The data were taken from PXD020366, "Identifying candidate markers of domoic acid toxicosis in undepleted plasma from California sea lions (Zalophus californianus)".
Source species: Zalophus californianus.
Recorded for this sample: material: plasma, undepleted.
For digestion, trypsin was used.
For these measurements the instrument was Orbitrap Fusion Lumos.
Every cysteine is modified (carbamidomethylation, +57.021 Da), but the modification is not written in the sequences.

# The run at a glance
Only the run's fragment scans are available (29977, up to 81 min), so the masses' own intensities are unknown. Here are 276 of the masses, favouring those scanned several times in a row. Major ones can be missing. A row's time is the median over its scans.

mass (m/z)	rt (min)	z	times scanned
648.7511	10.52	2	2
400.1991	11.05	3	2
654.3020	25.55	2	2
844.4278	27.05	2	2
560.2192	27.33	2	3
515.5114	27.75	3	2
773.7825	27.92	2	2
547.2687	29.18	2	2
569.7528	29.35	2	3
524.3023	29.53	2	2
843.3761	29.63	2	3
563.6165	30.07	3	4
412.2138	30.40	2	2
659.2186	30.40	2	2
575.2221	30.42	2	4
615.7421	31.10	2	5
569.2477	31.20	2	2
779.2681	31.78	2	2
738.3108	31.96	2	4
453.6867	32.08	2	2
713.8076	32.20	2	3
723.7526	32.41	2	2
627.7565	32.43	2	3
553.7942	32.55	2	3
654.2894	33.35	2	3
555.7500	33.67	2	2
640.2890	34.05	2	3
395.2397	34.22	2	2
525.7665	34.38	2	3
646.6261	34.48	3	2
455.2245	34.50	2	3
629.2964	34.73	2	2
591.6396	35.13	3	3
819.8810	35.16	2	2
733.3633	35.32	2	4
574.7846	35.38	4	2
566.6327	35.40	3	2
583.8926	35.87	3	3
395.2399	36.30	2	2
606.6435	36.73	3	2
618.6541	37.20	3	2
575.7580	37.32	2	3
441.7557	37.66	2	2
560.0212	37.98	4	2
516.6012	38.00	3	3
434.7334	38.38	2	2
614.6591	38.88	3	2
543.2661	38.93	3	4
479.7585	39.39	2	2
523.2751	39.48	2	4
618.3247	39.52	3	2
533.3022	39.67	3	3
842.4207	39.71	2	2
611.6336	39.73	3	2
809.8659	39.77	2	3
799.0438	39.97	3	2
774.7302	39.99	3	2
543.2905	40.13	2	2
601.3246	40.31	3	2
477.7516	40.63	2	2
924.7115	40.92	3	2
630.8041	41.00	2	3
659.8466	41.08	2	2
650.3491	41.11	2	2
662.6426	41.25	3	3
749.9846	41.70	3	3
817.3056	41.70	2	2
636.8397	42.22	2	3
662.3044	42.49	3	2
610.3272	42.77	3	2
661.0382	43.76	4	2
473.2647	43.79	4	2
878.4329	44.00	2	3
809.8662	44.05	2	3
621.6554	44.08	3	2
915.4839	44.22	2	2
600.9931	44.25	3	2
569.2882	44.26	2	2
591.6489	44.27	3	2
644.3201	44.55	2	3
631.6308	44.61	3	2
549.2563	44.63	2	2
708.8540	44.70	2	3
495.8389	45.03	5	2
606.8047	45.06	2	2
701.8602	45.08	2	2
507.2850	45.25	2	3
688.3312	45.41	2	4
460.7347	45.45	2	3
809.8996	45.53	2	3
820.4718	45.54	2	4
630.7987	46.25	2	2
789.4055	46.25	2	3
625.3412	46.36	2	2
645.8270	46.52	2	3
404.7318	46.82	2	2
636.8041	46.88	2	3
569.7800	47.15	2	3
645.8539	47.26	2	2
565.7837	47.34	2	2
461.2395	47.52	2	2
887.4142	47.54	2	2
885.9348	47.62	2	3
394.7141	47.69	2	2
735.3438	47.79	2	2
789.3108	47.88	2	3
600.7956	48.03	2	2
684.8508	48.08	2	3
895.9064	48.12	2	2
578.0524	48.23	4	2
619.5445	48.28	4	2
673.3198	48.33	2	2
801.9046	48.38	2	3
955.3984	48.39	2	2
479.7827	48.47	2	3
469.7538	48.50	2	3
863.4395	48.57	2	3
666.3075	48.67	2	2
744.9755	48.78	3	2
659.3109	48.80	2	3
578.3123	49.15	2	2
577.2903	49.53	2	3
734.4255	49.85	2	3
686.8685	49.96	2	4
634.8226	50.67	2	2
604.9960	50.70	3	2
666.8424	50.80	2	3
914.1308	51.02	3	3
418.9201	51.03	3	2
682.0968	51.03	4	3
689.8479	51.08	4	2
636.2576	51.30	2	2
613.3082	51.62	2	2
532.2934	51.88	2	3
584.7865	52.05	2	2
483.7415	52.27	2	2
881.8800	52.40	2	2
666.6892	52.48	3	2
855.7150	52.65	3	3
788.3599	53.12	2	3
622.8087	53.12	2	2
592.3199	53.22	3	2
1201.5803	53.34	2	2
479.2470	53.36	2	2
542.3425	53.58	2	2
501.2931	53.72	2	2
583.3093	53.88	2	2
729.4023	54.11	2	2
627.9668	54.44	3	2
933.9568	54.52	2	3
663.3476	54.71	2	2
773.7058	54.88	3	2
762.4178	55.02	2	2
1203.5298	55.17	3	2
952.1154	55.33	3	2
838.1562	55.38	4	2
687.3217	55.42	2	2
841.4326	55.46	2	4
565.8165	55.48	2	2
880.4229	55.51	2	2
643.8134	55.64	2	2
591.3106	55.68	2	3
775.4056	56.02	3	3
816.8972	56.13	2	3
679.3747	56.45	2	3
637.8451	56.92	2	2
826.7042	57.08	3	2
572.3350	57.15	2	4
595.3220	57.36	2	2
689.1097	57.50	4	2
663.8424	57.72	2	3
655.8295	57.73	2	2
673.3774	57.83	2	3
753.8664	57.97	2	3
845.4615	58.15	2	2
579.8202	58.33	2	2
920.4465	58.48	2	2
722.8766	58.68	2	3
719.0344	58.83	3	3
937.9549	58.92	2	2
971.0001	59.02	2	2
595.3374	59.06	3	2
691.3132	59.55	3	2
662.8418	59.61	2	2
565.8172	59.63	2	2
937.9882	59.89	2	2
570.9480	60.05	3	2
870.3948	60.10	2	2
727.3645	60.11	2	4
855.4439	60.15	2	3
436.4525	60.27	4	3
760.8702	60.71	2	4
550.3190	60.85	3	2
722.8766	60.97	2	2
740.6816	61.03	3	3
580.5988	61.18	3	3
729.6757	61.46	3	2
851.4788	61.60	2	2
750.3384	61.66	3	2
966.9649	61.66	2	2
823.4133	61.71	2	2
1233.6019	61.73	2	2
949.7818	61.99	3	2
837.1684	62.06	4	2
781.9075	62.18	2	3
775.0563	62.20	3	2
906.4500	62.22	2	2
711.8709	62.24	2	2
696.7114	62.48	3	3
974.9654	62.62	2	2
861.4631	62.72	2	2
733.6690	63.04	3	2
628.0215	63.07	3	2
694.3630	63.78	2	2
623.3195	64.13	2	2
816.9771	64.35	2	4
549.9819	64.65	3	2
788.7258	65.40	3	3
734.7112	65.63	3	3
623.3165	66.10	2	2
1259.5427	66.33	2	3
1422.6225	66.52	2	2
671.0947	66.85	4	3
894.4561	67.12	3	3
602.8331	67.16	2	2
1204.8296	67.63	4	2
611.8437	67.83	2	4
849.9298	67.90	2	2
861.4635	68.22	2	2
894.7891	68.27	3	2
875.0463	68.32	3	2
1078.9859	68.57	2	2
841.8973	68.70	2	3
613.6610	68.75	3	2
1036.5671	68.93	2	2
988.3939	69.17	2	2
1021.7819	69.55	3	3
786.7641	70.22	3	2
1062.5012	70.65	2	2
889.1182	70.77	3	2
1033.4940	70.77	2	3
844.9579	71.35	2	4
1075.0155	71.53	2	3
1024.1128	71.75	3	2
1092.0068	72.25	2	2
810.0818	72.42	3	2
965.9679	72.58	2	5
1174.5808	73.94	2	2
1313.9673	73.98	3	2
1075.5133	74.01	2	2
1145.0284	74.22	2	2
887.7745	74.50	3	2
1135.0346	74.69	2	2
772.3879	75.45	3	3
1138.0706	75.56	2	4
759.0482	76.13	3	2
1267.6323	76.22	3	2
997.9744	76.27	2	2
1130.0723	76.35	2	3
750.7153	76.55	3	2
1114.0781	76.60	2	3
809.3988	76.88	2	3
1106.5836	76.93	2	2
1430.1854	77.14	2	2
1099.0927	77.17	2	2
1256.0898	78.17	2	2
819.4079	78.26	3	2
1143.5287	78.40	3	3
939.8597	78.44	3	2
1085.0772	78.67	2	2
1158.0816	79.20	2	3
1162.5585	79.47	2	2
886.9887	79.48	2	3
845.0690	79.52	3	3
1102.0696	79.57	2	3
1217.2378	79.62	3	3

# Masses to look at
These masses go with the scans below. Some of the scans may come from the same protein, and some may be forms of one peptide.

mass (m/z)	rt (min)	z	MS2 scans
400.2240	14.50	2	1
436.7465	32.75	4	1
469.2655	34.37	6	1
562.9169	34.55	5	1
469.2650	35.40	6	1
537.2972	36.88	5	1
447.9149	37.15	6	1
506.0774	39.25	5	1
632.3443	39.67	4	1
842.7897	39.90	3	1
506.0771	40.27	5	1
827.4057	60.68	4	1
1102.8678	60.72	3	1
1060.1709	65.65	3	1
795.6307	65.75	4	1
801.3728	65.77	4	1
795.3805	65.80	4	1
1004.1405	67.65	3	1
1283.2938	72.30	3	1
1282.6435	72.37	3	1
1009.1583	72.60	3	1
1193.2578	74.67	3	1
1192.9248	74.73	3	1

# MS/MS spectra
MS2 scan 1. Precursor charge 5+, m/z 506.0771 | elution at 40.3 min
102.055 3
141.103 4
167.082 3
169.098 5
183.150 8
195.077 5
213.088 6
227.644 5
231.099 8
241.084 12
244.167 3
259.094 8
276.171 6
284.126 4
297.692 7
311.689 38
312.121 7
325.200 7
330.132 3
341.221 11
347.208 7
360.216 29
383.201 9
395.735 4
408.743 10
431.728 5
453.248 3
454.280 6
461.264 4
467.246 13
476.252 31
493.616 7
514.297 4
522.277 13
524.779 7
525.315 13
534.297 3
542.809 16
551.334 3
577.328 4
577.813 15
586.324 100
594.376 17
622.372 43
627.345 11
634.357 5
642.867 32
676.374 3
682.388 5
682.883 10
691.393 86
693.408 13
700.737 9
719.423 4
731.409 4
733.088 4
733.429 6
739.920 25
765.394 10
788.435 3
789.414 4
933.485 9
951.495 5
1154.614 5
Assignments: 244.167 = y2+ +PK, 341.221 = y3+ +P, 594.376 = y5+ +PR, 297.692 = y5++, 514.297 = y9++, 542.809 = y10++ +G, 586.324 = y11++ +S, 642.867 = y12++ +I, 691.393 = y13++ +P, 461.264 = y13+++, 739.920 = y14++ +P, 493.616 = y14+++, 700.737 = y20+++, 733.088 = y21+++ +P, 259.094 = b2+ +EE, 330.132 = b3+ +A, 951.495 = b9+, 476.252 = b9++, 524.779 = b10++ +P, 534.297 = y10-NH3++, 1154.614 = y11-NH3+, 577.813 = y11-NH3++, 634.357 = y12-NH3++, 682.388 = y13-H2O++, 682.883 = y13-NH3++, 731.409 = y14-NH3++, 241.084 = b2-H2O+, 312.121 = b3-H2O+, 765.394 = b7-H2O+, 383.201 = b7-H2O++, 431.728 = b8-H2O++, 933.485 = b9-H2O+, 467.246 = b9-H2O++, 102.055 = a1+, 231.099 = a2+, 141.103 = internal AP-CO, 169.098 = internal AP, 325.200 = internal RPA, 454.280 = internal PSLR, 551.334 = internal PSLRP, 622.372 = internal PSLRPA, 733.429 = y21+++ isotope
Assignment: EEAPSLRPAPPPISGGGYRPRPPK, 99%
Protein: Fibrinogen beta chain (FGB, A0A6J2DE39)

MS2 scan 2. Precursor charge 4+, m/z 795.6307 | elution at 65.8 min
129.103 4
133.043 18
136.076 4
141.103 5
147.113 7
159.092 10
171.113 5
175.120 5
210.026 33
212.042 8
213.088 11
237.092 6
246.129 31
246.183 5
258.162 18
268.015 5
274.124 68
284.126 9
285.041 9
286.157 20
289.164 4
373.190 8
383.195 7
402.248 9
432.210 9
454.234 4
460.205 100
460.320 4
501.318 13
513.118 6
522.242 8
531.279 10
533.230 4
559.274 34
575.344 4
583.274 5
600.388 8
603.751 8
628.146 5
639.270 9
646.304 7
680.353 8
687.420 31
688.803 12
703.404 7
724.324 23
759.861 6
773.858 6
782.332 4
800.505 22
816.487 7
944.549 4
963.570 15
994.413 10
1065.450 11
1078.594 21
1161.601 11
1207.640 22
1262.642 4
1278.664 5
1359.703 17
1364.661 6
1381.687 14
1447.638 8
Assignments: 147.113 = y1+ +K, 246.183 = y2+ +V, 460.320 = y4+ +TL, 575.344 = y5+ +D, 703.404 = y6+ +Q, 816.487 = y7+ +L, 944.549 = y8+ +Q, 1161.601 = y10+ +GC, 1262.642 = y11+ +T, 1359.703 = y12+ +P, 680.353 = y12++, 284.126 = b3+ +APD, 1065.450 = b11+, 533.230 = b11++, 639.270 = b13++ +PD, 1447.638 = b15+ +LG, 724.324 = b15++, 773.858 = b16++ +V, 129.103 = y1-H2O+, 141.103 = a2+, 133.043 = imm C(cam)
Assignment: APDAGGCLHADPDLGVLCPTGCQLQDTLVK at M+1, 99%
Protein: Fibrinogen beta chain (FGB, A0A6J2DE39)

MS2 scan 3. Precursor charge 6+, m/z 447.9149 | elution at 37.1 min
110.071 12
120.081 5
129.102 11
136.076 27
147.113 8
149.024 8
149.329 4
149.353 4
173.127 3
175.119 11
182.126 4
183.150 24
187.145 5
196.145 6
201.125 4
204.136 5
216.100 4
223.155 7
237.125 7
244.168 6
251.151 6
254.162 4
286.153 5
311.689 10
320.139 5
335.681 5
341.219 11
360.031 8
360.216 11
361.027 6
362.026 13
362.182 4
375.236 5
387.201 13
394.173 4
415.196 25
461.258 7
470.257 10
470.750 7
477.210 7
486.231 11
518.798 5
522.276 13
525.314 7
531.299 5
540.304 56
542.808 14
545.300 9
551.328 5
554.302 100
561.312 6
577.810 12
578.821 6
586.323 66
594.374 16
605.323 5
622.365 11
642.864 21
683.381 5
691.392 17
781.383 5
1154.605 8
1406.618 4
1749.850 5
Against scan 1, this peptide measures about 156.10 Da heavier. Recurring here: that scan's y2+, y3+, y5+, y10++, y11++, y12++, y13++ and y13+++. Moved by the same mass, divided by the ion's charge: scan 1's b2+ to 415.196 (b3+ here), b3+ to 486.231 (b4+ here), b9++ to 554.302 (b10++ here).
Assignments: 147.113 = y1+ +K, 244.168 = y2+ +P, 341.219 = y3+ +P, 594.374 = y5+ +PR, 542.808 = y10++, 586.323 = y11++ +S, 642.864 = y12++ +I, 691.392 = y13++ +P, 461.258 = y13+++, 286.153 = b2+ +RE, 415.196 = b3+ +E, 486.231 = b4+ +A, 470.257 = b8++, 554.302 = b10++ +PA, 129.102 = y1-H2O+, 1154.605 = y11-NH3+, 577.810 = y11-NH3++, 545.300 = b10-H2O++, 387.201 = a3+, 201.125 = internal SL, 254.162 = internal RP, 622.365 = internal PSLRPA, 136.076 = imm Y
Assignment: REEAPSLRPAPPPISGGGYRPRPPK, 99%
Protein: Fibrinogen beta chain (FGB, A0A6J2DE39)

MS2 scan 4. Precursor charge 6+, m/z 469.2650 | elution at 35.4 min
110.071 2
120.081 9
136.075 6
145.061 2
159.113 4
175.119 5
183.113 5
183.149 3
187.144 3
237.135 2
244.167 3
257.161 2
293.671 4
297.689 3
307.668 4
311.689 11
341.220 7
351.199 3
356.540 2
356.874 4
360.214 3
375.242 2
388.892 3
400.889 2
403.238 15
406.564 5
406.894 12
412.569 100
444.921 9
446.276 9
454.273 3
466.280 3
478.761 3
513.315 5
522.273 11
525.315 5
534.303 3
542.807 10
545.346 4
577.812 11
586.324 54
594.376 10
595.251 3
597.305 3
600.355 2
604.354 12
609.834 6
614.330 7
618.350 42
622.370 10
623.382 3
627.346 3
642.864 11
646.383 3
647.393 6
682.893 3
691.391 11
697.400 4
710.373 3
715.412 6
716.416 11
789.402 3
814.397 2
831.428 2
Compared with scan 3, the neutral mass is about 128.10 Da heavier. Recurring here: that scan's y2+, y3+, y5+, y10++, y11++, y12++ and y13++. Shifted by that mass, divided by the ion's charge: scan 3's b4+ to 614.330 (b5+ here), b8++ to 534.303 (b9++ here), b10++ to 618.350 (b11++ here).
Assignments: 244.167 = y2+ +PK, 341.220 = y3+ +P, 594.376 = y5+ +PR, 297.689 = y5++, 542.807 = y10++, 586.324 = y11++ +S, 642.864 = y12++ +I, 691.391 = y13++ +P, 614.330 = b5+, 307.668 = b5++, 534.303 = b9++, 356.540 = b9+++, 388.892 = b10+++ +P, 618.350 = b11++ +A, 412.569 = b11+++, 444.921 = b12+++ +P, 577.812 = y11-NH3++, 597.305 = b5-NH3+, 609.834 = b11-NH3++, 145.061 = internal SG, 622.370 = internal PSLRPA, 136.075 = imm Y
Assignment: KREEAPSLRPAPPPISGGGYRPRPPK, 90%
Protein: Fibrinogen beta chain (FGB, A0A6J2DE39)

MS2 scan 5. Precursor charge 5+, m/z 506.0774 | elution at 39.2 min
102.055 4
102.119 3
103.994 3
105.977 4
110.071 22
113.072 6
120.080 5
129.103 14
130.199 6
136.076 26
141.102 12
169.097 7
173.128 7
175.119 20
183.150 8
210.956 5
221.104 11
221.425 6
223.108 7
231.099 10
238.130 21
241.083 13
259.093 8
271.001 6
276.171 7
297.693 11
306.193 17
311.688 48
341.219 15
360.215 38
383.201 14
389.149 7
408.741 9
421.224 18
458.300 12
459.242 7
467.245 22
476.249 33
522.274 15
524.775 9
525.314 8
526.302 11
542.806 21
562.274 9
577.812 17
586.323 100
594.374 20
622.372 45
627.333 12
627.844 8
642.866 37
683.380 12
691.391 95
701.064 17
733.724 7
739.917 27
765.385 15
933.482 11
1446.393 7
Same precursor as scan 1. The peaks in common include scan 1's y3+, y5+, y5++, y10++, y11++, y12++, y13++ and y14++.
Assignments: 341.219 = y3+ +PPK, 594.374 = y5+ +PR, 297.693 = y5++, 542.806 = y10++, 586.323 = y11++ +S, 642.866 = y12++ +I, 691.391 = y13++ +P, 739.917 = y14++ +P, 259.093 = b2+ +EE, 476.249 = b9++, 524.775 = b10++ +P, 129.103 = y1-H2O+, 577.812 = y11-NH3++, 241.083 = b2-H2O+, 765.385 = b7-H2O+, 383.201 = b7-H2O++, 933.482 = b9-H2O+, 467.245 = b9-H2O++, 102.055 = a1+, 231.099 = a2+, 141.102 = internal AP-CO, 169.097 = internal AP, 622.372 = internal PSLRPA, 136.076 = imm Y
Assignment: EEAPSLRPAPPPISGGGYRPRPPK, 90%
Protein: Fibrinogen beta chain (FGB, A0A6J2DE39)

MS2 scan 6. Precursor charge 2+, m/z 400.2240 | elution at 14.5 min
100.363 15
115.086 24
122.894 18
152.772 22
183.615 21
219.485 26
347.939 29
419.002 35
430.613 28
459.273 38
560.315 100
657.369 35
Assignments: 459.273 = y4+, 560.315 = y5+ +T, 657.369 = y6+ +P, 115.086 = a2+
Assignment: AAPTVNAR, 75%
Protein: Fibrinogen beta chain (FGB, A0A6J2DE39), if the peptide is right

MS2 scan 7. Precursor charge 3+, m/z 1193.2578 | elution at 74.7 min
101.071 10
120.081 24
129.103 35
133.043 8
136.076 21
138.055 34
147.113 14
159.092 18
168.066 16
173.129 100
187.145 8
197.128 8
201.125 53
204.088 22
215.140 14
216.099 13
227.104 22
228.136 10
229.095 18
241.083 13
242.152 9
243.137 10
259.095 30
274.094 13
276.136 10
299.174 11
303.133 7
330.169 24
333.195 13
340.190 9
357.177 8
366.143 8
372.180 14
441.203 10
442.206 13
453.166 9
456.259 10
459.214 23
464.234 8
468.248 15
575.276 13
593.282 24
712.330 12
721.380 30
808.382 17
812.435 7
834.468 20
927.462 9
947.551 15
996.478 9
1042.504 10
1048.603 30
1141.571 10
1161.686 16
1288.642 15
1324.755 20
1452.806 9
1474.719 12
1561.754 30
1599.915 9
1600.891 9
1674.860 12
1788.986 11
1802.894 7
Assignments: 147.113 = y1+ +K, 333.195 = y2+ +W, 464.234 = y3+ +M, 593.282 = y4+ +E, 721.380 = y5+ +K, 834.468 = y6+ +L, 947.551 = y7+ +L, 1048.603 = y8+ +T, 1161.686 = y9+ +I, 1324.755 = y10+ +Y, 1452.806 = y11+ +Q, 201.125 = b2+ +SI, 330.169 = b3+ +E, 459.214 = b4+ +E, 129.103 = y1-H2O+, 575.276 = y4-H2O+, 441.203 = b4-H2O+, 996.478 = b9-NH3+, 173.129 = a2+, 187.145 = internal IT-CO, 215.140 = internal IT, 216.099 = internal SQ, 228.136 = internal LN, 229.095 = internal NN, 241.083 = internal EE-H2O, 243.137 = internal IE, 259.095 = internal EE, 276.136 = internal FQ, 303.133 = internal SQS, 372.180 = internal IEE, 442.206 = internal NNNV, 101.071 = imm Q, 120.081 = imm F, 136.076 = imm Y, 159.092 = imm W
Assignment: SIEELNNNVESVSQSSASTFQYITLLKEMWK at M+2, 70%; or SIEELNNN(+0.98)VESVSQSSASTFQYITLLKEMWK at M+1, 5%; or SIEELN(+0.98)NNVESVSQSSASTFQYITLLKEMWK at M+1, 5%; or SIEELNN(+0.98)NVESVSQSSASTFQYITLLKEMWK at M+1, 5%
The extra dalton could be deamidation or an isotope peak.
Protein: Fibrinogen beta chain (FGB, A0A6J2DE39)

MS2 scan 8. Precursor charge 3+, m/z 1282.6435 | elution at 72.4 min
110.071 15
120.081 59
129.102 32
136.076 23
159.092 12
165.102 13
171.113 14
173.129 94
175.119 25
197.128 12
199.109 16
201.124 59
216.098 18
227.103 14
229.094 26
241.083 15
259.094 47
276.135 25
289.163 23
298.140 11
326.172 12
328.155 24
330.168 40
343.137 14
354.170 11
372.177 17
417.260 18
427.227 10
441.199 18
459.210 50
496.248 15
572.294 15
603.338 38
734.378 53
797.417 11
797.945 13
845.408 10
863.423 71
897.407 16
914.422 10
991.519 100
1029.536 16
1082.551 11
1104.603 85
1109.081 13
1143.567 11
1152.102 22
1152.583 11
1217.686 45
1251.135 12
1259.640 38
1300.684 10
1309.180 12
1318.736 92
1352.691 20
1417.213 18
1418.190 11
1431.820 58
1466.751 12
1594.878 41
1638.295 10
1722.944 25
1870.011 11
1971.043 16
Assignments: 175.119 = y1+ +R, 289.163 = y2+ +N, 417.260 = y3+ +K, 603.338 = y4+ +W, 734.378 = y5+ +M, 863.423 = y6+ +E, 991.519 = y7+ +K, 1104.603 = y8+ +L, 1217.686 = y9+ +L, 1318.736 = y10+ +T, 1431.820 = y11+ +I, 1594.878 = y12+ +Y, 797.945 = y12++, 1722.944 = y13+ +Q, 1870.011 = y14+ +F, 1971.043 = y15+ +T, 1152.102 = y19++, 1259.640 = y21++ +SQ, 1309.180 = y22++ +V, 1352.691 = y23++ +S, 1417.213 = y24++ +E, 1466.751 = y25++ +V, 201.124 = b2+ +SI, 330.168 = b3+ +E, 459.210 = b4+ +E, 572.294 = b5+ +L, 914.422 = b8+ +NNN, 845.408 = y6-H2O+, 1251.135 = y21-NH3++, 441.199 = b4-H2O+, 173.129 = a2+, 216.098 = internal SQ, 229.094 = internal NN, 241.083 = internal EE-H2O, 259.094 = internal EE, 276.135 = internal FQ, 343.137 = internal NNN, 354.170 = internal IEE-H2O, 372.177 = internal IEE, 120.081 = imm F, 136.076 = imm Y, 159.092 = imm W
Assignment: SIEELNNNVESVSQSSASTFQYITLLKEMWKNR, 99%
Protein: Fibrinogen beta chain (FGB, A0A6J2DE39)

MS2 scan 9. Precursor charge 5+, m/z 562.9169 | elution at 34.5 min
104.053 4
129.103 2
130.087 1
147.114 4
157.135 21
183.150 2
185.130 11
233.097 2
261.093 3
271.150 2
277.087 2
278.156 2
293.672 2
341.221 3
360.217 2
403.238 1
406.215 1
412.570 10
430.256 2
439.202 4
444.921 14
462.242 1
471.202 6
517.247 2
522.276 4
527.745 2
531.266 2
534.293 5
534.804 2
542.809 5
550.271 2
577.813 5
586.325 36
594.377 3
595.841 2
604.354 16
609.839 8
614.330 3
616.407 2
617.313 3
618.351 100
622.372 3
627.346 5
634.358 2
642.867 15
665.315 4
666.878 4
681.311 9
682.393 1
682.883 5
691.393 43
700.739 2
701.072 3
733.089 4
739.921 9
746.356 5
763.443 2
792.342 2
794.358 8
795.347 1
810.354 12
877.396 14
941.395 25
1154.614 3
Same neutral mass as scan 4, in a different charge state. Recurring here: that scan's b11+++, b12+++, y3+, y5+, y10++, y11++, y12++ and y13++.
Assignments: 147.114 = y1+ +K, 341.221 = y3+ +PP, 594.377 = y5+ +PR, 542.809 = y10++, 586.325 = y11++ +S, 642.867 = y12++ +I, 691.393 = y13++ +P, 739.921 = y14++ +P, 700.739 = y20+++, 733.089 = y21+++ +P, 614.330 = b5+, 618.351 = b11++, 412.570 = b11+++, 666.878 = b12++ +P, 444.921 = b12+++, 129.103 = y1-H2O+, 130.087 = y1-NH3+, 534.293 = y10-NH3++, 1154.614 = y11-NH3+, 577.813 = y11-NH3++, 634.358 = y12-NH3++, 682.393 = y13-H2O++, 682.883 = y13-NH3++, 609.839 = b11-NH3++, 622.372 = internal PSLRPA, 701.072 = y20+++ isotope
Assignment: KREEAPSLRPAPPPISGGGYRPRPPK, 90%
Protein: Fibrinogen beta chain (FGB, A0A6J2DE39)
Likely co-fragmented peptide: ALMEM(+15.99)QQMK/2 at m/z 563.26, with 185.130 = b2+, 278.156 = y2+, 406.215 = y3+, 681.311 = y5+, 810.354 = y6+, 941.395 = y7+

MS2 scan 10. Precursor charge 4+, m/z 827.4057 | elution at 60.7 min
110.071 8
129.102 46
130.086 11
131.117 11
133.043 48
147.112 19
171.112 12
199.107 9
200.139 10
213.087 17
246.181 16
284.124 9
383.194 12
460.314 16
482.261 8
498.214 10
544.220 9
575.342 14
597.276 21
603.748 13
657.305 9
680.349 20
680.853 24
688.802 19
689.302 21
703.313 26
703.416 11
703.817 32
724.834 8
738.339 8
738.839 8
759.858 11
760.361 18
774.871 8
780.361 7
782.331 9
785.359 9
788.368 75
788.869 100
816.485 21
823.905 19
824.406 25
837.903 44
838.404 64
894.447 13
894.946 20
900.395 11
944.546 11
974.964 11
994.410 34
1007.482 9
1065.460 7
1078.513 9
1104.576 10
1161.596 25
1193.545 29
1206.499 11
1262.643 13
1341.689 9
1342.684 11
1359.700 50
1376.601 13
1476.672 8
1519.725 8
Assignments: 147.112 = y1+ +K, 246.181 = y2+ +V, 460.314 = y4+ +TL, 575.342 = y5+ +D, 816.485 = y7+ +LQ, 944.546 = y8+ +Q, 1104.576 = y9+ +C, 1161.596 = y10+ +G, 1262.643 = y11+ +T, 1359.700 = y12+ +P, 680.349 = y12++, 1519.725 = y13+ +C, 760.361 = y13++, 894.946 = y16++ +GVL, 200.139 = b2+ +KA, 1007.482 = b10+, 1078.513 = b11+ +A, 1193.545 = b12+ +D, 597.276 = b12++, 703.313 = b14++ +PD, 759.858 = b15++ +L, 788.368 = b16++ +G, 837.903 = b17++ +V, 894.447 = b18++ +L, 129.102 = y1-H2O+, 130.086 = y1-NH3+, 1341.689 = y12-H2O+, 1342.684 = y12-NH3+, 171.112 = internal LG, 199.107 = internal PT, 213.087 = internal PD, 284.124 = internal APD, 383.194 = internal PDLG, 482.261 = internal PDLGV, 544.220 = internal PTGCQ, 657.305 = internal PTGCQL, 110.071 = imm H, 133.043 = imm C(cam), 680.853 = y12++ isotope, 703.817 = b14++ isotope, 788.869 = b16++ isotope, 838.404 = b17++ isotope
Assignment: KAPDAGGCLHADPDLGVLCPTGCQLQDTLVK, 99%
Protein: Fibrinogen beta chain (FGB, A0A6J2DE39)

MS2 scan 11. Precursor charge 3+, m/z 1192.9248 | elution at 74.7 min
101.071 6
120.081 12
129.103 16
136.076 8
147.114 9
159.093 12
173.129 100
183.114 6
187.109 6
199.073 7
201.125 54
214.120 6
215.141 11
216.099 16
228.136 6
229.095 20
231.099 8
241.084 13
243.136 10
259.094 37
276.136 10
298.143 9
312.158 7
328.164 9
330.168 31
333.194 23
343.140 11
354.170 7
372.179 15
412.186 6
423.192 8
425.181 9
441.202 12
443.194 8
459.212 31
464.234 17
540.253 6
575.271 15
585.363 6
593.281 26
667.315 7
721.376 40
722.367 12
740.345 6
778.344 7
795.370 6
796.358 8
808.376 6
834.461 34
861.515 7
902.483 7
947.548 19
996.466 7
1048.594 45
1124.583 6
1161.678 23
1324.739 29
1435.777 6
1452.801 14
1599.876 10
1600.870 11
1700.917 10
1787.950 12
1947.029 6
Assignments: 147.114 = y1+ +K, 333.194 = y2+ +W, 464.234 = y3+ +M, 593.281 = y4+ +E, 721.376 = y5+ +K, 834.461 = y6+ +L, 947.548 = y7+ +L, 1048.594 = y8+ +T, 1161.678 = y9+ +I, 1324.739 = y10+ +Y, 1452.801 = y11+ +Q, 1599.876 = y12+ +F, 1700.917 = y13+ +T, 1787.950 = y14+ +S, 1124.583 = y19++, 201.125 = b2+ +SI, 330.168 = b3+ +E, 459.212 = b4+ +E, 129.103 = y1-H2O+, 575.271 = y4-H2O+, 1435.777 = y11-NH3+, 183.114 = b2-H2O+, 312.158 = b3-H2O+, 441.202 = b4-H2O+, 996.466 = b9-NH3+, 173.129 = a2+, 187.109 = internal SV, 214.120 = internal NV, 215.141 = internal IT, 216.099 = internal SQ, 228.136 = internal LN, 229.095 = internal NN, 231.099 = internal EE-CO, 241.084 = internal EE-H2O, 243.136 = internal IE, 259.094 = internal EE, 276.136 = internal FQ, 328.164 = internal NNV, 343.140 = internal NNN, 354.170 = internal IEE-H2O, 372.179 = internal IEE, 540.253 = internal TFQY, 101.071 = imm Q, 120.081 = imm F, 136.076 = imm Y, 159.093 = imm W, 1600.870 = y12+ isotope
Assignment: SIEELNNNVESVSQSSASTFQYITLLKEMWK at M+1, 90%
Protein: Fibrinogen beta chain (FGB, A0A6J2DE39)

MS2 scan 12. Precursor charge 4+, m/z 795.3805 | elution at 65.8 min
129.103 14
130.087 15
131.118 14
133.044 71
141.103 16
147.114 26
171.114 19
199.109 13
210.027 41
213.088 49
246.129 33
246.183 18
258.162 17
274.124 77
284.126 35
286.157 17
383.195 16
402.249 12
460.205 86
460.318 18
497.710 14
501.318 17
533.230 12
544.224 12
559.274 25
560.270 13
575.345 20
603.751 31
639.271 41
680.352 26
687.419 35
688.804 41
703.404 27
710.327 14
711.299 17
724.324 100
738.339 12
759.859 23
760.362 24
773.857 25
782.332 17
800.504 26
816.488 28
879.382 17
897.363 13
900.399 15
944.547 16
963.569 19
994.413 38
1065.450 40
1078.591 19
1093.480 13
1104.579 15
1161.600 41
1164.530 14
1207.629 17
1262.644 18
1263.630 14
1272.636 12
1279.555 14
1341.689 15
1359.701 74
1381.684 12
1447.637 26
Compared with scan 10, this peptide measures about 128.10 Da lighter. The peaks in common include that scan's y5+, y7+, y8+, y9+, y10+, y11+, y12+ and y12++. Shifted by that mass, divided by the ion's charge: that scan's b10+ to 879.382 (b9+ here), b12+ to 1065.450 (b11+ here), b12++ to 533.230 (b11++ here), b14++ to 639.271 (b13++ here), b16++ to 724.324 (b15++ here).
Assignments: 147.114 = y1+ +K, 246.183 = y2+ +V, 460.318 = y4+ +TL, 575.345 = y5+ +D, 703.404 = y6+ +Q, 816.488 = y7+ +L, 944.547 = y8+ +Q, 1104.579 = y9+ +C, 1161.600 = y10+ +G, 1262.644 = y11+ +T, 1359.701 = y12+ +P, 680.352 = y12++, 284.126 = b3+ +APD, 879.382 = b9+, 1065.450 = b11+ +AD, 533.230 = b11++, 639.271 = b13++ +PD, 1447.637 = b15+ +LG, 724.324 = b15++, 773.857 = b16++ +V, 129.103 = y1-H2O+, 130.087 = y1-NH3+, 1341.689 = y12-H2O+, 141.103 = a2+, 171.114 = internal LG, 199.109 = internal PT, 213.088 = internal PD, 246.129 = internal CL-CO, 274.124 = internal CL, 383.195 = internal PDLG, 544.224 = internal PTGCQ, 133.044 = imm C(cam)
Assignment: APDAGGCLHADPDLGVLCPTGCQLQDTLVK, 98%
Protein: Fibrinogen beta chain (FGB, A0A6J2DE39)

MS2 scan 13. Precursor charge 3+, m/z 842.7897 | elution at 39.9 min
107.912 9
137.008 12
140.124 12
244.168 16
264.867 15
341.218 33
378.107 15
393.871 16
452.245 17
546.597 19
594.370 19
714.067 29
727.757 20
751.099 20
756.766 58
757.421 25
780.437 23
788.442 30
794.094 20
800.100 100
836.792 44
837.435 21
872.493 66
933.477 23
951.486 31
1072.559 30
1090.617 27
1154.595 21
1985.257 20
Same neutral mass as scan 1, in a different charge state and at about the same time. Shared peaks include scan 1's b9+, y2+, y3+ and y5+.
Assignments: 244.168 = y2+ +PK, 341.218 = y3+ +P, 594.370 = y5+ +PR, 788.442 = y15++, 872.493 = y17++ +PA, 756.766 = y22+++, 951.486 = b9+, 1154.595 = y11-NH3+, 1090.617 = y21-NH3++, 933.477 = b9-H2O+, 836.792 = parent-H2O+++
Assignment: EEAPSLRPAPPPISGGGYRPRPPK, 60%
Protein: Fibrinogen beta chain (FGB, A0A6J2DE39), if the peptide is right

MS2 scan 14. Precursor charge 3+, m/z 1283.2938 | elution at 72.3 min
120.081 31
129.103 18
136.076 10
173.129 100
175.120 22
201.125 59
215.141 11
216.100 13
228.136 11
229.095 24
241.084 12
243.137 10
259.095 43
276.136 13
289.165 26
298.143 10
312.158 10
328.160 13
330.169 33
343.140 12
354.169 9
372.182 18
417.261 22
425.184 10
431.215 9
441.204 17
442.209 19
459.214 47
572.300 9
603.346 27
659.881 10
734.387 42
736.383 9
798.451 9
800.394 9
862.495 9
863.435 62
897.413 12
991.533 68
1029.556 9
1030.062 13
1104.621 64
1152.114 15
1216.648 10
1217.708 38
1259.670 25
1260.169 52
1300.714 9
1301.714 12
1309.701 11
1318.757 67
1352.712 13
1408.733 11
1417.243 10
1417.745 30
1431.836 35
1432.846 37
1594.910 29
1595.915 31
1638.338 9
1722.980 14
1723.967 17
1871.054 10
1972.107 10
Assignments: 175.120 = y1+ +R, 289.165 = y2+ +N, 417.261 = y3+ +K, 603.346 = y4+ +W, 734.387 = y5+ +M, 863.435 = y6+ +E, 991.533 = y7+ +K, 1104.621 = y8+ +L, 1217.708 = y9+ +L, 1318.757 = y10+ +T, 659.881 = y10++, 1431.836 = y11+ +I, 1594.910 = y12+ +Y, 1722.980 = y13+ +Q, 1029.556 = y16++ +STF, 1152.114 = y19++ +SSA, 1259.670 = y21++ +SQ, 1352.712 = y23++ +SV, 1417.243 = y24++ +E, 1638.338 = y28++, 201.125 = b2+ +SI, 330.169 = b3+ +E, 459.214 = b4+ +E, 572.300 = b5+ +L, 800.394 = b7+ +NN, 1300.714 = y10-H2O+, 1301.714 = y10-NH3+, 1408.733 = y24-NH3++, 312.158 = b3-H2O+, 441.204 = b4-H2O+, 897.413 = b8-H2O+, 173.129 = a2+, 215.141 = internal IT, 216.100 = internal SQ, 228.136 = internal LN, 229.095 = internal NN, 241.084 = internal EE-H2O, 243.137 = internal IE, 259.095 = internal EE, 276.136 = internal FQ, 354.169 = internal IEE-H2O, 372.182 = internal IEE, 120.081 = imm F, 136.076 = imm Y, 1030.062 = y16++ isotope, 1260.169 = y21++ isotope, 1417.745 = y24++ isotope, 1432.846 = y11+ isotope, 1595.915 = y12+ isotope
Assignment: SIEELNNN(+0.98)VESVSQSSASTFQYITLLKEMWKNR at M+1, 55%; or SIEELNN(+0.98)NVESVSQSSASTFQYITLLKEMWKNR at M+1, 15%; or SIEELN(+0.98)NNVESVSQSSASTFQYITLLKEMWKNR at M+1, 10%; or SIEELNNNVESVSQSSASTFQYITLLKEMWKNR at M+2, 10%
The extra dalton could be deamidation or an isotope peak.
Protein: Fibrinogen beta chain (FGB, A0A6J2DE39)

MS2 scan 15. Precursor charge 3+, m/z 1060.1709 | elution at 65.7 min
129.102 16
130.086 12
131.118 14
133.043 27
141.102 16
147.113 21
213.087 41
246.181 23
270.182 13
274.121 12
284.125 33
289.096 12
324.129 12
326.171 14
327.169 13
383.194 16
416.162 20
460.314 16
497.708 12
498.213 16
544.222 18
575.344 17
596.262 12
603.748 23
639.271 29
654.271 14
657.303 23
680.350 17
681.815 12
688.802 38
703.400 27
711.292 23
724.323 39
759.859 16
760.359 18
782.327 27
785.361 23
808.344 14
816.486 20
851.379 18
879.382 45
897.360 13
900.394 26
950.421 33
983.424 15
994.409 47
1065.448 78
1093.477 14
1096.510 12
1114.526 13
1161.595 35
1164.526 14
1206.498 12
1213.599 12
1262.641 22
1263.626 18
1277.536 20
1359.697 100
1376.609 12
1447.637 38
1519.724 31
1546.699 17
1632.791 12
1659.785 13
Same neutral mass as scan 12, in a different charge state and at about the same time. The peaks in common include scan 12's y4+, y5+, y6+, y7+, y10+, y11+, y12+ and y12++.
Assignments: 147.113 = y1+ +K, 246.181 = y2+ +V, 460.314 = y4+ +TL, 575.344 = y5+ +D, 703.400 = y6+ +Q, 816.486 = y7+ +L, 1161.595 = y10+ +GCQ, 1262.641 = y11+ +T, 1359.697 = y12+ +P, 680.350 = y12++, 1519.724 = y13+ +C, 760.359 = y13++, 1632.791 = y14+ +L, 284.125 = b3+ +APD, 879.382 = b9+, 950.421 = b10+ +A, 1065.448 = b11+ +D, 1277.536 = b13+ +PD, 639.271 = b13++, 1447.637 = b15+ +LG, 724.323 = b15++, 1546.699 = b16+ +V, 1659.785 = b17+ +L, 129.102 = y1-H2O+, 130.086 = y1-NH3+, 141.102 = a2+, 213.087 = internal PD, 270.182 = internal LGV, 274.121 = internal CL, 289.096 = internal CQ, 324.129 = internal HAD, 326.171 = internal PDL, 383.194 = internal PDLG, 416.162 = internal CPTG, 544.222 = internal PTGCQ, 657.303 = internal PTGCQL, 133.043 = imm C(cam)
Assignment: APDAGGCLHADPDLGVLCPTGCQLQDTLVK, 99%
Protein: Fibrinogen beta chain (FGB, A0A6J2DE39)

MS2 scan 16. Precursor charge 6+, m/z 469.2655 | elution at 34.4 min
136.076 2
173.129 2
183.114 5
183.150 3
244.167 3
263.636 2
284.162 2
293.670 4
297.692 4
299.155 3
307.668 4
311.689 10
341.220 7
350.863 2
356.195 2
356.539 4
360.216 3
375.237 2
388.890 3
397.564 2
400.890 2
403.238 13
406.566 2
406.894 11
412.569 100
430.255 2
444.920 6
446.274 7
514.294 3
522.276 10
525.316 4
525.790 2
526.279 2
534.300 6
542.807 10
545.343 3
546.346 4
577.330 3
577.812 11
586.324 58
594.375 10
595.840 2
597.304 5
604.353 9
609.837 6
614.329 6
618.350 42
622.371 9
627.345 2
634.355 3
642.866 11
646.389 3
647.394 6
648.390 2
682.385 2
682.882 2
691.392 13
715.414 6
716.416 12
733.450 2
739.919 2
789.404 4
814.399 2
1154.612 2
Same neutral mass as scan 9, at another charge and at about the same time. Shared peaks include that scan's b12+++, y3+, y5+, y10++, y11++, y12++, y13++ and y14++.
Assignments: 244.167 = y2+ +PK, 341.220 = y3+ +P, 594.375 = y5+ +PR, 297.692 = y5++, 514.294 = y9++, 542.807 = y10++ +G, 586.324 = y11++ +S, 642.866 = y12++ +I, 691.392 = y13++ +P, 739.919 = y14++ +P, 614.329 = b5+, 307.668 = b5++, 356.195 = b6++ +P, 534.300 = b9++ +SLR, 356.539 = b9+++, 388.890 = b10+++ +P, 618.350 = b11++ +A, 412.569 = b11+++, 444.920 = b12+++ +P, 733.450 = y6-NH3+, 1154.612 = y11-NH3+, 577.812 = y11-NH3++, 634.355 = y12-NH3++, 682.385 = y13-H2O++, 682.882 = y13-NH3++, 263.636 = b4-NH3++, 597.304 = b5-NH3+, 299.155 = b5-NH3++, 525.790 = b9-NH3++, 609.837 = b11-NH3++, 622.371 = internal PSLRPA, 136.076 = imm Y
Assignment: KREEAPSLRPAPPPISGGGYRPRPPK, 99%
Protein: Fibrinogen beta chain (FGB, A0A6J2DE39)

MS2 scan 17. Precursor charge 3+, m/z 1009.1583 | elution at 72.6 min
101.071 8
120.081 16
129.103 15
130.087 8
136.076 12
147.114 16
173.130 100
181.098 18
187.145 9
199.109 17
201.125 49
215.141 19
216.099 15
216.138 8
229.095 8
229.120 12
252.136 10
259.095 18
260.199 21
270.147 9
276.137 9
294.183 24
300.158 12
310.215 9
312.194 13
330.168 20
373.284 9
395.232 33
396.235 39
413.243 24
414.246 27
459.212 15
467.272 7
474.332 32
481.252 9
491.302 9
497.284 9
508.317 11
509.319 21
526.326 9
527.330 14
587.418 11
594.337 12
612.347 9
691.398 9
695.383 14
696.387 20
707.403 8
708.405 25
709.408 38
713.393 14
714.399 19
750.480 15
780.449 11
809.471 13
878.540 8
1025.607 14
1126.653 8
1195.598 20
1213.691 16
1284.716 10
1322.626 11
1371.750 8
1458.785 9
Assignments: 147.114 = y1+ +K, 260.199 = y2+ +L, 373.284 = y3+ +L, 187.145 = y3++, 474.332 = y4+ +T, 587.418 = y5+ +I, 750.480 = y6+ +Y, 878.540 = y7+ +Q, 1025.607 = y8+ +F, 1126.653 = y9+ +T, 1213.691 = y10+ +S, 1371.750 = y12+ +SA, 1458.785 = y13+ +S, 201.125 = b2+ +SI, 330.168 = b3+ +E, 129.103 = y1-H2O+, 130.087 = y1-NH3+, 173.130 = a2+, 101.071 = imm Q, 120.081 = imm F, 136.076 = imm Y
Assignment: SIEELNNNVESVSQSSASTFQYITLLK, carrying an aluminium ion in place of three protons (+23.958 Da) at an undetermined site, 90%
Protein: Fibrinogen beta chain (FGB, A0A6J2DE39)

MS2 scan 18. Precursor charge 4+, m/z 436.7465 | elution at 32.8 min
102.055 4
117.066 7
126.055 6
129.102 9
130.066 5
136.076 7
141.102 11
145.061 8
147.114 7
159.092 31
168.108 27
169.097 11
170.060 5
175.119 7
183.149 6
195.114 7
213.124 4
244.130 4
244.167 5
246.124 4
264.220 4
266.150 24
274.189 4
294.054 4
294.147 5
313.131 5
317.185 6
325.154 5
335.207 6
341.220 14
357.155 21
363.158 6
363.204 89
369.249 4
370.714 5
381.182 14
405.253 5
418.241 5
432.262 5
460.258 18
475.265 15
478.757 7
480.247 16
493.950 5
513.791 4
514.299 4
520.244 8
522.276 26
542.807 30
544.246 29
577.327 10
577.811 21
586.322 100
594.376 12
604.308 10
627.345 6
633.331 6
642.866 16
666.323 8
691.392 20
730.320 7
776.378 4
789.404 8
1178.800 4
Relative to scan 1, this peptide measures about 782.39 Da lighter. Recurring here: that scan's y2+, y3+, y5+, y9++, y10++, y11++, y12++ and y13++. Shifted by that mass: scan 1's b9+ to 169.097 (b2+ here).
Assignments: 147.114 = y1+ +K, 244.167 = y2+ +P, 341.220 = y3+ +P, 594.376 = y5+ +PR, 514.299 = y9++, 542.807 = y10++ +G, 586.322 = y11++ +S, 642.866 = y12++ +I, 691.392 = y13++ +P, 169.097 = b2+ +PA, 266.150 = b3+ +P, 363.204 = b4+ +P, 460.258 = b5+ +P, 129.102 = y1-H2O+, 577.811 = y11-NH3++, 141.102 = a2+, 335.207 = a4+, 432.262 = a5+, 117.066 = internal SG-CO, 145.061 = internal SG, 195.114 = internal PP, 405.253 = internal PPPI, 136.076 = imm Y
Assignment: PAPPPISGGGYRPRPPK, 99%
Protein: Fibrinogen beta chain (FGB, A0A6J2DE39)

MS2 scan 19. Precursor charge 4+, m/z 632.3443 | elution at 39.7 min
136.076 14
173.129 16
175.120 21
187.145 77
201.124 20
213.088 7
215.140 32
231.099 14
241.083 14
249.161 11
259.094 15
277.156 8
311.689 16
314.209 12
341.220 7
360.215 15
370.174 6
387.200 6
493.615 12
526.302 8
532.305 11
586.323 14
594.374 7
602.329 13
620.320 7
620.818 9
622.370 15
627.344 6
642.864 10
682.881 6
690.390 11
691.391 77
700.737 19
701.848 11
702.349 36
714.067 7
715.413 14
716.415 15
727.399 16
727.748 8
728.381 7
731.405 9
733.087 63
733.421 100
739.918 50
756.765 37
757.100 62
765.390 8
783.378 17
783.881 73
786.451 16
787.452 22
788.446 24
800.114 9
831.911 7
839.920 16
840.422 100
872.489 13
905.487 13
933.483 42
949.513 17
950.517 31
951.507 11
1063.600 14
Same neutral mass as scan 1, at another charge. Shared peaks include that scan's y5+, y11++, y12++, y13++, y14++, y14+++, y20+++ and y21+++.
Assignments: 341.220 = y3+ +PPK, 249.161 = y4++ +R, 594.374 = y5+ +P, 586.323 = y11++, 642.864 = y12++ +I, 691.391 = y13++ +P, 739.918 = y14++ +P, 493.615 = y14+++, 788.446 = y15++ +P, 872.489 = y17++ +PA, 700.737 = y20+++ +SLR, 733.087 = y21+++ +P, 756.765 = y22+++ +A, 259.094 = b2+ +EE, 682.881 = y13-NH3++, 731.405 = y14-NH3++, 241.083 = b2-H2O+, 765.390 = b7-H2O+, 933.483 = b9-H2O+, 231.099 = a2+, 622.370 = internal PSLRPA, 136.076 = imm Y, 733.421 = y21+++ isotope, 757.100 = y22+++ isotope
Assignment: EEAPSLRPAPPPISGGGYRPRPPK, 99%
Protein: Fibrinogen beta chain (FGB, A0A6J2DE39)

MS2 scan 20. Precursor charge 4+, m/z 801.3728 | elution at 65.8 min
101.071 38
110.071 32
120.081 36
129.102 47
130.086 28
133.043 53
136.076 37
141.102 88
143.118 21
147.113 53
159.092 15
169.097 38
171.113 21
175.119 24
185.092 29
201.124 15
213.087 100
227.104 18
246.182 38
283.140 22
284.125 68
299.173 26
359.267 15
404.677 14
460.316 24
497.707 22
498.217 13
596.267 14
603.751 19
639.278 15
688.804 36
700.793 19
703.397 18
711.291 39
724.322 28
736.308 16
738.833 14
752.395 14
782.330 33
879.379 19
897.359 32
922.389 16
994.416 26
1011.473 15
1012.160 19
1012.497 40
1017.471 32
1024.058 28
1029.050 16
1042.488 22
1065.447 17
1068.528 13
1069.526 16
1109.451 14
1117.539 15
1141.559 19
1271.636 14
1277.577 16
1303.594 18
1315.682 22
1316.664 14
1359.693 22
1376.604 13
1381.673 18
Assignments: 147.113 = y1+ +K, 246.182 = y2+ +V, 359.267 = y3+ +L, 460.316 = y4+ +T, 703.397 = y6+ +QD, 1359.693 = y12+, 1069.526 = y19++, 169.097 = b2+ +AP, 284.125 = b3+ +D, 879.379 = b9+, 1065.447 = b11+ +AD, 736.308 = b15++, 922.389 = b18++ +VLC, 129.102 = y1-H2O+, 130.086 = y1-NH3+, 724.322 = b8-H2O+, 141.102 = a2+, 101.071 = imm Q, 110.071 = imm H, 133.043 = imm C(cam)
Assignment: APDAGGCLHADPDLGVLCPTGCQLQDTLVK with an aluminium ion in place of three protons (+23.958 Da) (unlocalised), 40%
Protein: Fibrinogen beta chain (FGB, A0A6J2DE39), if the peptide is right

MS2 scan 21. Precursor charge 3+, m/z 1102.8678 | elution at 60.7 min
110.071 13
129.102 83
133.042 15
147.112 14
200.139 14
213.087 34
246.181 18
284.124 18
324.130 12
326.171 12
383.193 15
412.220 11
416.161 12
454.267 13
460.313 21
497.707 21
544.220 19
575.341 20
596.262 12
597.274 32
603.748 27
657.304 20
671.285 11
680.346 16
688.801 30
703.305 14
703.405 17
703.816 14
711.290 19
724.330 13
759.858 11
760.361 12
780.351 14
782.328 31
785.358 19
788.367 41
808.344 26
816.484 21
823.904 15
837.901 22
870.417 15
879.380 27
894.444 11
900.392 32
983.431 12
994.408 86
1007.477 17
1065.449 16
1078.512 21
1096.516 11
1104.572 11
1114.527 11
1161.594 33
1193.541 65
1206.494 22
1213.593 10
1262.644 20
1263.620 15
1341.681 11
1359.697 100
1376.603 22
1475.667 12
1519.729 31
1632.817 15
Same neutral mass as scan 10, at another charge and at about the same time. Shared peaks include that scan's y7+, y9+, y10+, y11+, y12+, y12++, y13+ and y13++.
Assignments: 147.112 = y1+ +K, 246.181 = y2+ +V, 460.313 = y4+ +TL, 575.341 = y5+ +D, 703.405 = y6+ +Q, 816.484 = y7+ +L, 1104.572 = y9+ +CQ, 1161.594 = y10+ +G, 1262.644 = y11+ +T, 1359.697 = y12+ +P, 680.346 = y12++, 1519.729 = y13+ +C, 760.361 = y13++, 1632.817 = y14+ +L, 200.139 = b2+ +KA, 412.220 = b4+ +PD, 870.417 = b9+, 1007.477 = b10+ +H, 1078.512 = b11+ +A, 1193.541 = b12+ +D, 597.274 = b12++, 759.858 = b15++ +PDL, 788.367 = b16++ +G, 837.901 = b17++ +V, 894.444 = b18++ +L, 129.102 = y1-H2O+, 1341.681 = y12-H2O+, 213.087 = internal PD, 284.124 = internal APD, 324.130 = internal HAD, 326.171 = internal PDL, 383.193 = internal PDLG, 416.161 = internal CPTG, 544.220 = internal PTGCQ, 657.304 = internal PTGCQL, 110.071 = imm H, 133.042 = imm C(cam)
Assignment: KAPDAGGCLHADPDLGVLCPTGCQLQDTLVK, 99%
Protein: Fibrinogen beta chain (FGB, A0A6J2DE39)

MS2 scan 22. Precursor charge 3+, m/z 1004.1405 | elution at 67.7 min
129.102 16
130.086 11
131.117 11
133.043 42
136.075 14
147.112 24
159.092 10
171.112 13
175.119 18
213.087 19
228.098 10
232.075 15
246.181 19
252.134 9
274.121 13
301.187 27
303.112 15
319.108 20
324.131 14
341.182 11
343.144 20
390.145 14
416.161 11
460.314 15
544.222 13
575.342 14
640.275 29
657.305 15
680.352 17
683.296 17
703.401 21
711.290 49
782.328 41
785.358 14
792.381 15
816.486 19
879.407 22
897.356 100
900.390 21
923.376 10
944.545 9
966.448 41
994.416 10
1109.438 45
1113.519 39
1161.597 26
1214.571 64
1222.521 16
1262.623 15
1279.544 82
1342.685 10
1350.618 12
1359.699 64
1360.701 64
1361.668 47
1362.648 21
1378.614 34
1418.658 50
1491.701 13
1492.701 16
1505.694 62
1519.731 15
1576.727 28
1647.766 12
Relative to scan 15, this peptide measures about 168.09 Da lighter. Shared peaks include that scan's y4+, y5+, y6+, y7+, y10+, y12+, y12++ and y13+. Shifted by that mass: that scan's b9+ to 711.290 (b7+ here), b10+ to 782.328 (b8+ here), b11+ to 897.356 (b9+ here), b13+ to 1109.438 (b11+ here), b15+ to 1279.544 (b13+ here).
Assignments: 147.112 = y1+ +K, 246.181 = y2+ +V, 460.314 = y4+ +TL, 575.342 = y5+ +D, 703.401 = y6+ +Q, 816.486 = y7+ +L, 944.545 = y8+ +Q, 1161.597 = y10+ +GC, 1359.699 = y12+ +PT, 680.352 = y12++, 1519.731 = y13+ +C, 711.290 = b7+, 782.328 = b8+ +A, 897.356 = b9+ +D, 994.416 = b10+ +P, 1109.438 = b11+ +D, 1222.521 = b12+ +L, 1279.544 = b13+ +G, 640.275 = b13++, 1378.614 = b14+ +V, 1491.701 = b15+ +L, 129.102 = y1-H2O+, 130.086 = y1-NH3+, 683.296 = a7+, 1350.618 = a14+, 171.112 = internal LG, 213.087 = internal DP, 274.121 = internal CL, 319.108 = internal TGC, 324.131 = internal HAD, 416.161 = internal CPTG, 544.222 = internal PTGCQ, 657.305 = internal PTGCQL, 133.043 = imm C(cam), 1360.701 = y12+ isotope, 1492.701 = b15+ isotope
Assignment: DAGGCLHADPDLGVLCPTGCQLQDTLVK, 99%
Protein: Fibrinogen beta chain (FGB, A0A6J2DE39)

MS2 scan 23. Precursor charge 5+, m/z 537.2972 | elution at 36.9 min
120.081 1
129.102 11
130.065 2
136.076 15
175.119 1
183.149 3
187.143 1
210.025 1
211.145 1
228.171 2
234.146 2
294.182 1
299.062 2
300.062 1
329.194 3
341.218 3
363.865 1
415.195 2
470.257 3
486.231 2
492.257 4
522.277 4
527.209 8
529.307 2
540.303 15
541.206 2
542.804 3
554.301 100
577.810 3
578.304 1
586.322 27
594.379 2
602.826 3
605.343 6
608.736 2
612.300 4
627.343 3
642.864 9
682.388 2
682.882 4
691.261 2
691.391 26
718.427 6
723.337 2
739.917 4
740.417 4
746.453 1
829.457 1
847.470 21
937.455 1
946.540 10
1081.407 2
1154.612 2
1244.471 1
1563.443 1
The same neutral mass as scan 3, in a different charge state and at about the same time. The peaks in common include scan 3's b8++, b10++, y3+, y5+, y10++, y11++, y12++ and y13++.
Assignments: 341.218 = y3+ +PPK, 594.379 = y5+ +PR, 542.804 = y10++, 586.322 = y11++ +S, 642.864 = y12++ +I, 691.391 = y13++ +P, 739.917 = y14++ +P, 415.195 = b3+ +REE, 486.231 = b4+ +A, 470.257 = b8++, 554.301 = b10++ +PA, 602.826 = b11++ +P, 129.102 = y1-H2O+, 1154.612 = y11-NH3+, 577.810 = y11-NH3++, 682.388 = y13-H2O++, 682.882 = y13-NH3++, 183.149 = internal PI-CO, 211.145 = internal PI, 136.076 = imm Y, 740.417 = y14++ isotope
Assignment: REEAPSLRPAPPPISGGGYRPRPPK, 90%
Protein: Fibrinogen beta chain (FGB, A0A6J2DE39)
Likely co-fragmented peptide: KVEILYPGR/2 at m/z 537.82, with 175.119 = y1+, 228.171 = b2+, 329.194 = y3+, 492.257 = y4+, 605.343 = y5+, 718.427 = y6+, 847.470 = y7+, 946.540 = y8+

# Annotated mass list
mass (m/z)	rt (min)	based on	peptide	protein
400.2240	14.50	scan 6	AAPTVNAR (uncertain)	FGB, if the peptide is right
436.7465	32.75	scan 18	PAPPPISGGGYRPRPPK	FGB
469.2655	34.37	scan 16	KREEAPSLRPAPPPISGGGYRPRPPK	FGB
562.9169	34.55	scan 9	KREEAPSLRPAPPPISGGGYRPRPPK	FGB
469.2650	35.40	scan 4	KREEAPSLRPAPPPISGGGYRPRPPK	FGB
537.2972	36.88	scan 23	REEAPSLRPAPPPISGGGYRPRPPK	FGB
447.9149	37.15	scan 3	REEAPSLRPAPPPISGGGYRPRPPK	FGB
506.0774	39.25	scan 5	EEAPSLRPAPPPISGGGYRPRPPK	FGB
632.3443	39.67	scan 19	EEAPSLRPAPPPISGGGYRPRPPK	FGB
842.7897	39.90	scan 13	EEAPSLRPAPPPISGGGYRPRPPK (uncertain)	FGB, if the peptide is right
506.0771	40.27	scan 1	EEAPSLRPAPPPISGGGYRPRPPK	FGB
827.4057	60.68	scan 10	KAPDAGGCLHADPDLGVLCPTGCQLQDTLVK	FGB
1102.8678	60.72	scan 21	KAPDAGGCLHADPDLGVLCPTGCQLQDTLVK	FGB
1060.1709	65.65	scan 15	APDAGGCLHADPDLGVLCPTGCQLQDTLVK	FGB
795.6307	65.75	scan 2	APDAGGCLHADPDLGVLCPTGCQLQDTLVK at M+1	FGB
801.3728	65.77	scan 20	APDAGGCLHADPDLGVLCPTGCQLQDTLVK + an aluminium ion in place of three protons (+23.958 Da) (site open) (only a guess)	FGB, if the peptide is right
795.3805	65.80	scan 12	APDAGGCLHADPDLGVLCPTGCQLQDTLVK	FGB
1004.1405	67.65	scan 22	DAGGCLHADPDLGVLCPTGCQLQDTLVK	FGB
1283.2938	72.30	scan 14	SIEELNNN(+0.98)VESVSQSSASTFQYITLLKEMWKNR at M+1 (uncertain)	FGB
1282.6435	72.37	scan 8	SIEELNNNVESVSQSSASTFQYITLLKEMWKNR	FGB
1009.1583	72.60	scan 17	SIEELNNNVESVSQSSASTFQYITLLK plus an aluminium ion in place of three protons (+23.958 Da), site not determined	FGB
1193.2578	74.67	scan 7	SIEELNNNVESVSQSSASTFQYITLLKEMWK at M+2 (uncertain)	FGB
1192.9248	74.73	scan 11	SIEELNNNVESVSQSSASTFQYITLLKEMWK at M+1	FGB

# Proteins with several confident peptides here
- Scans 1, 2, 3, 4, 5, 7, 8, 9, 10, 11, 12, 14, 15, 16, 17, 18, 19, 21, 22 and 23: 10 peptides of Fibrinogen beta chain (FGB, A0A6J2DE39). These scans cover residues 45-70, 81-111 and 119-151 of its 484 residues. Scans 6, 13 and 20 may belong here too.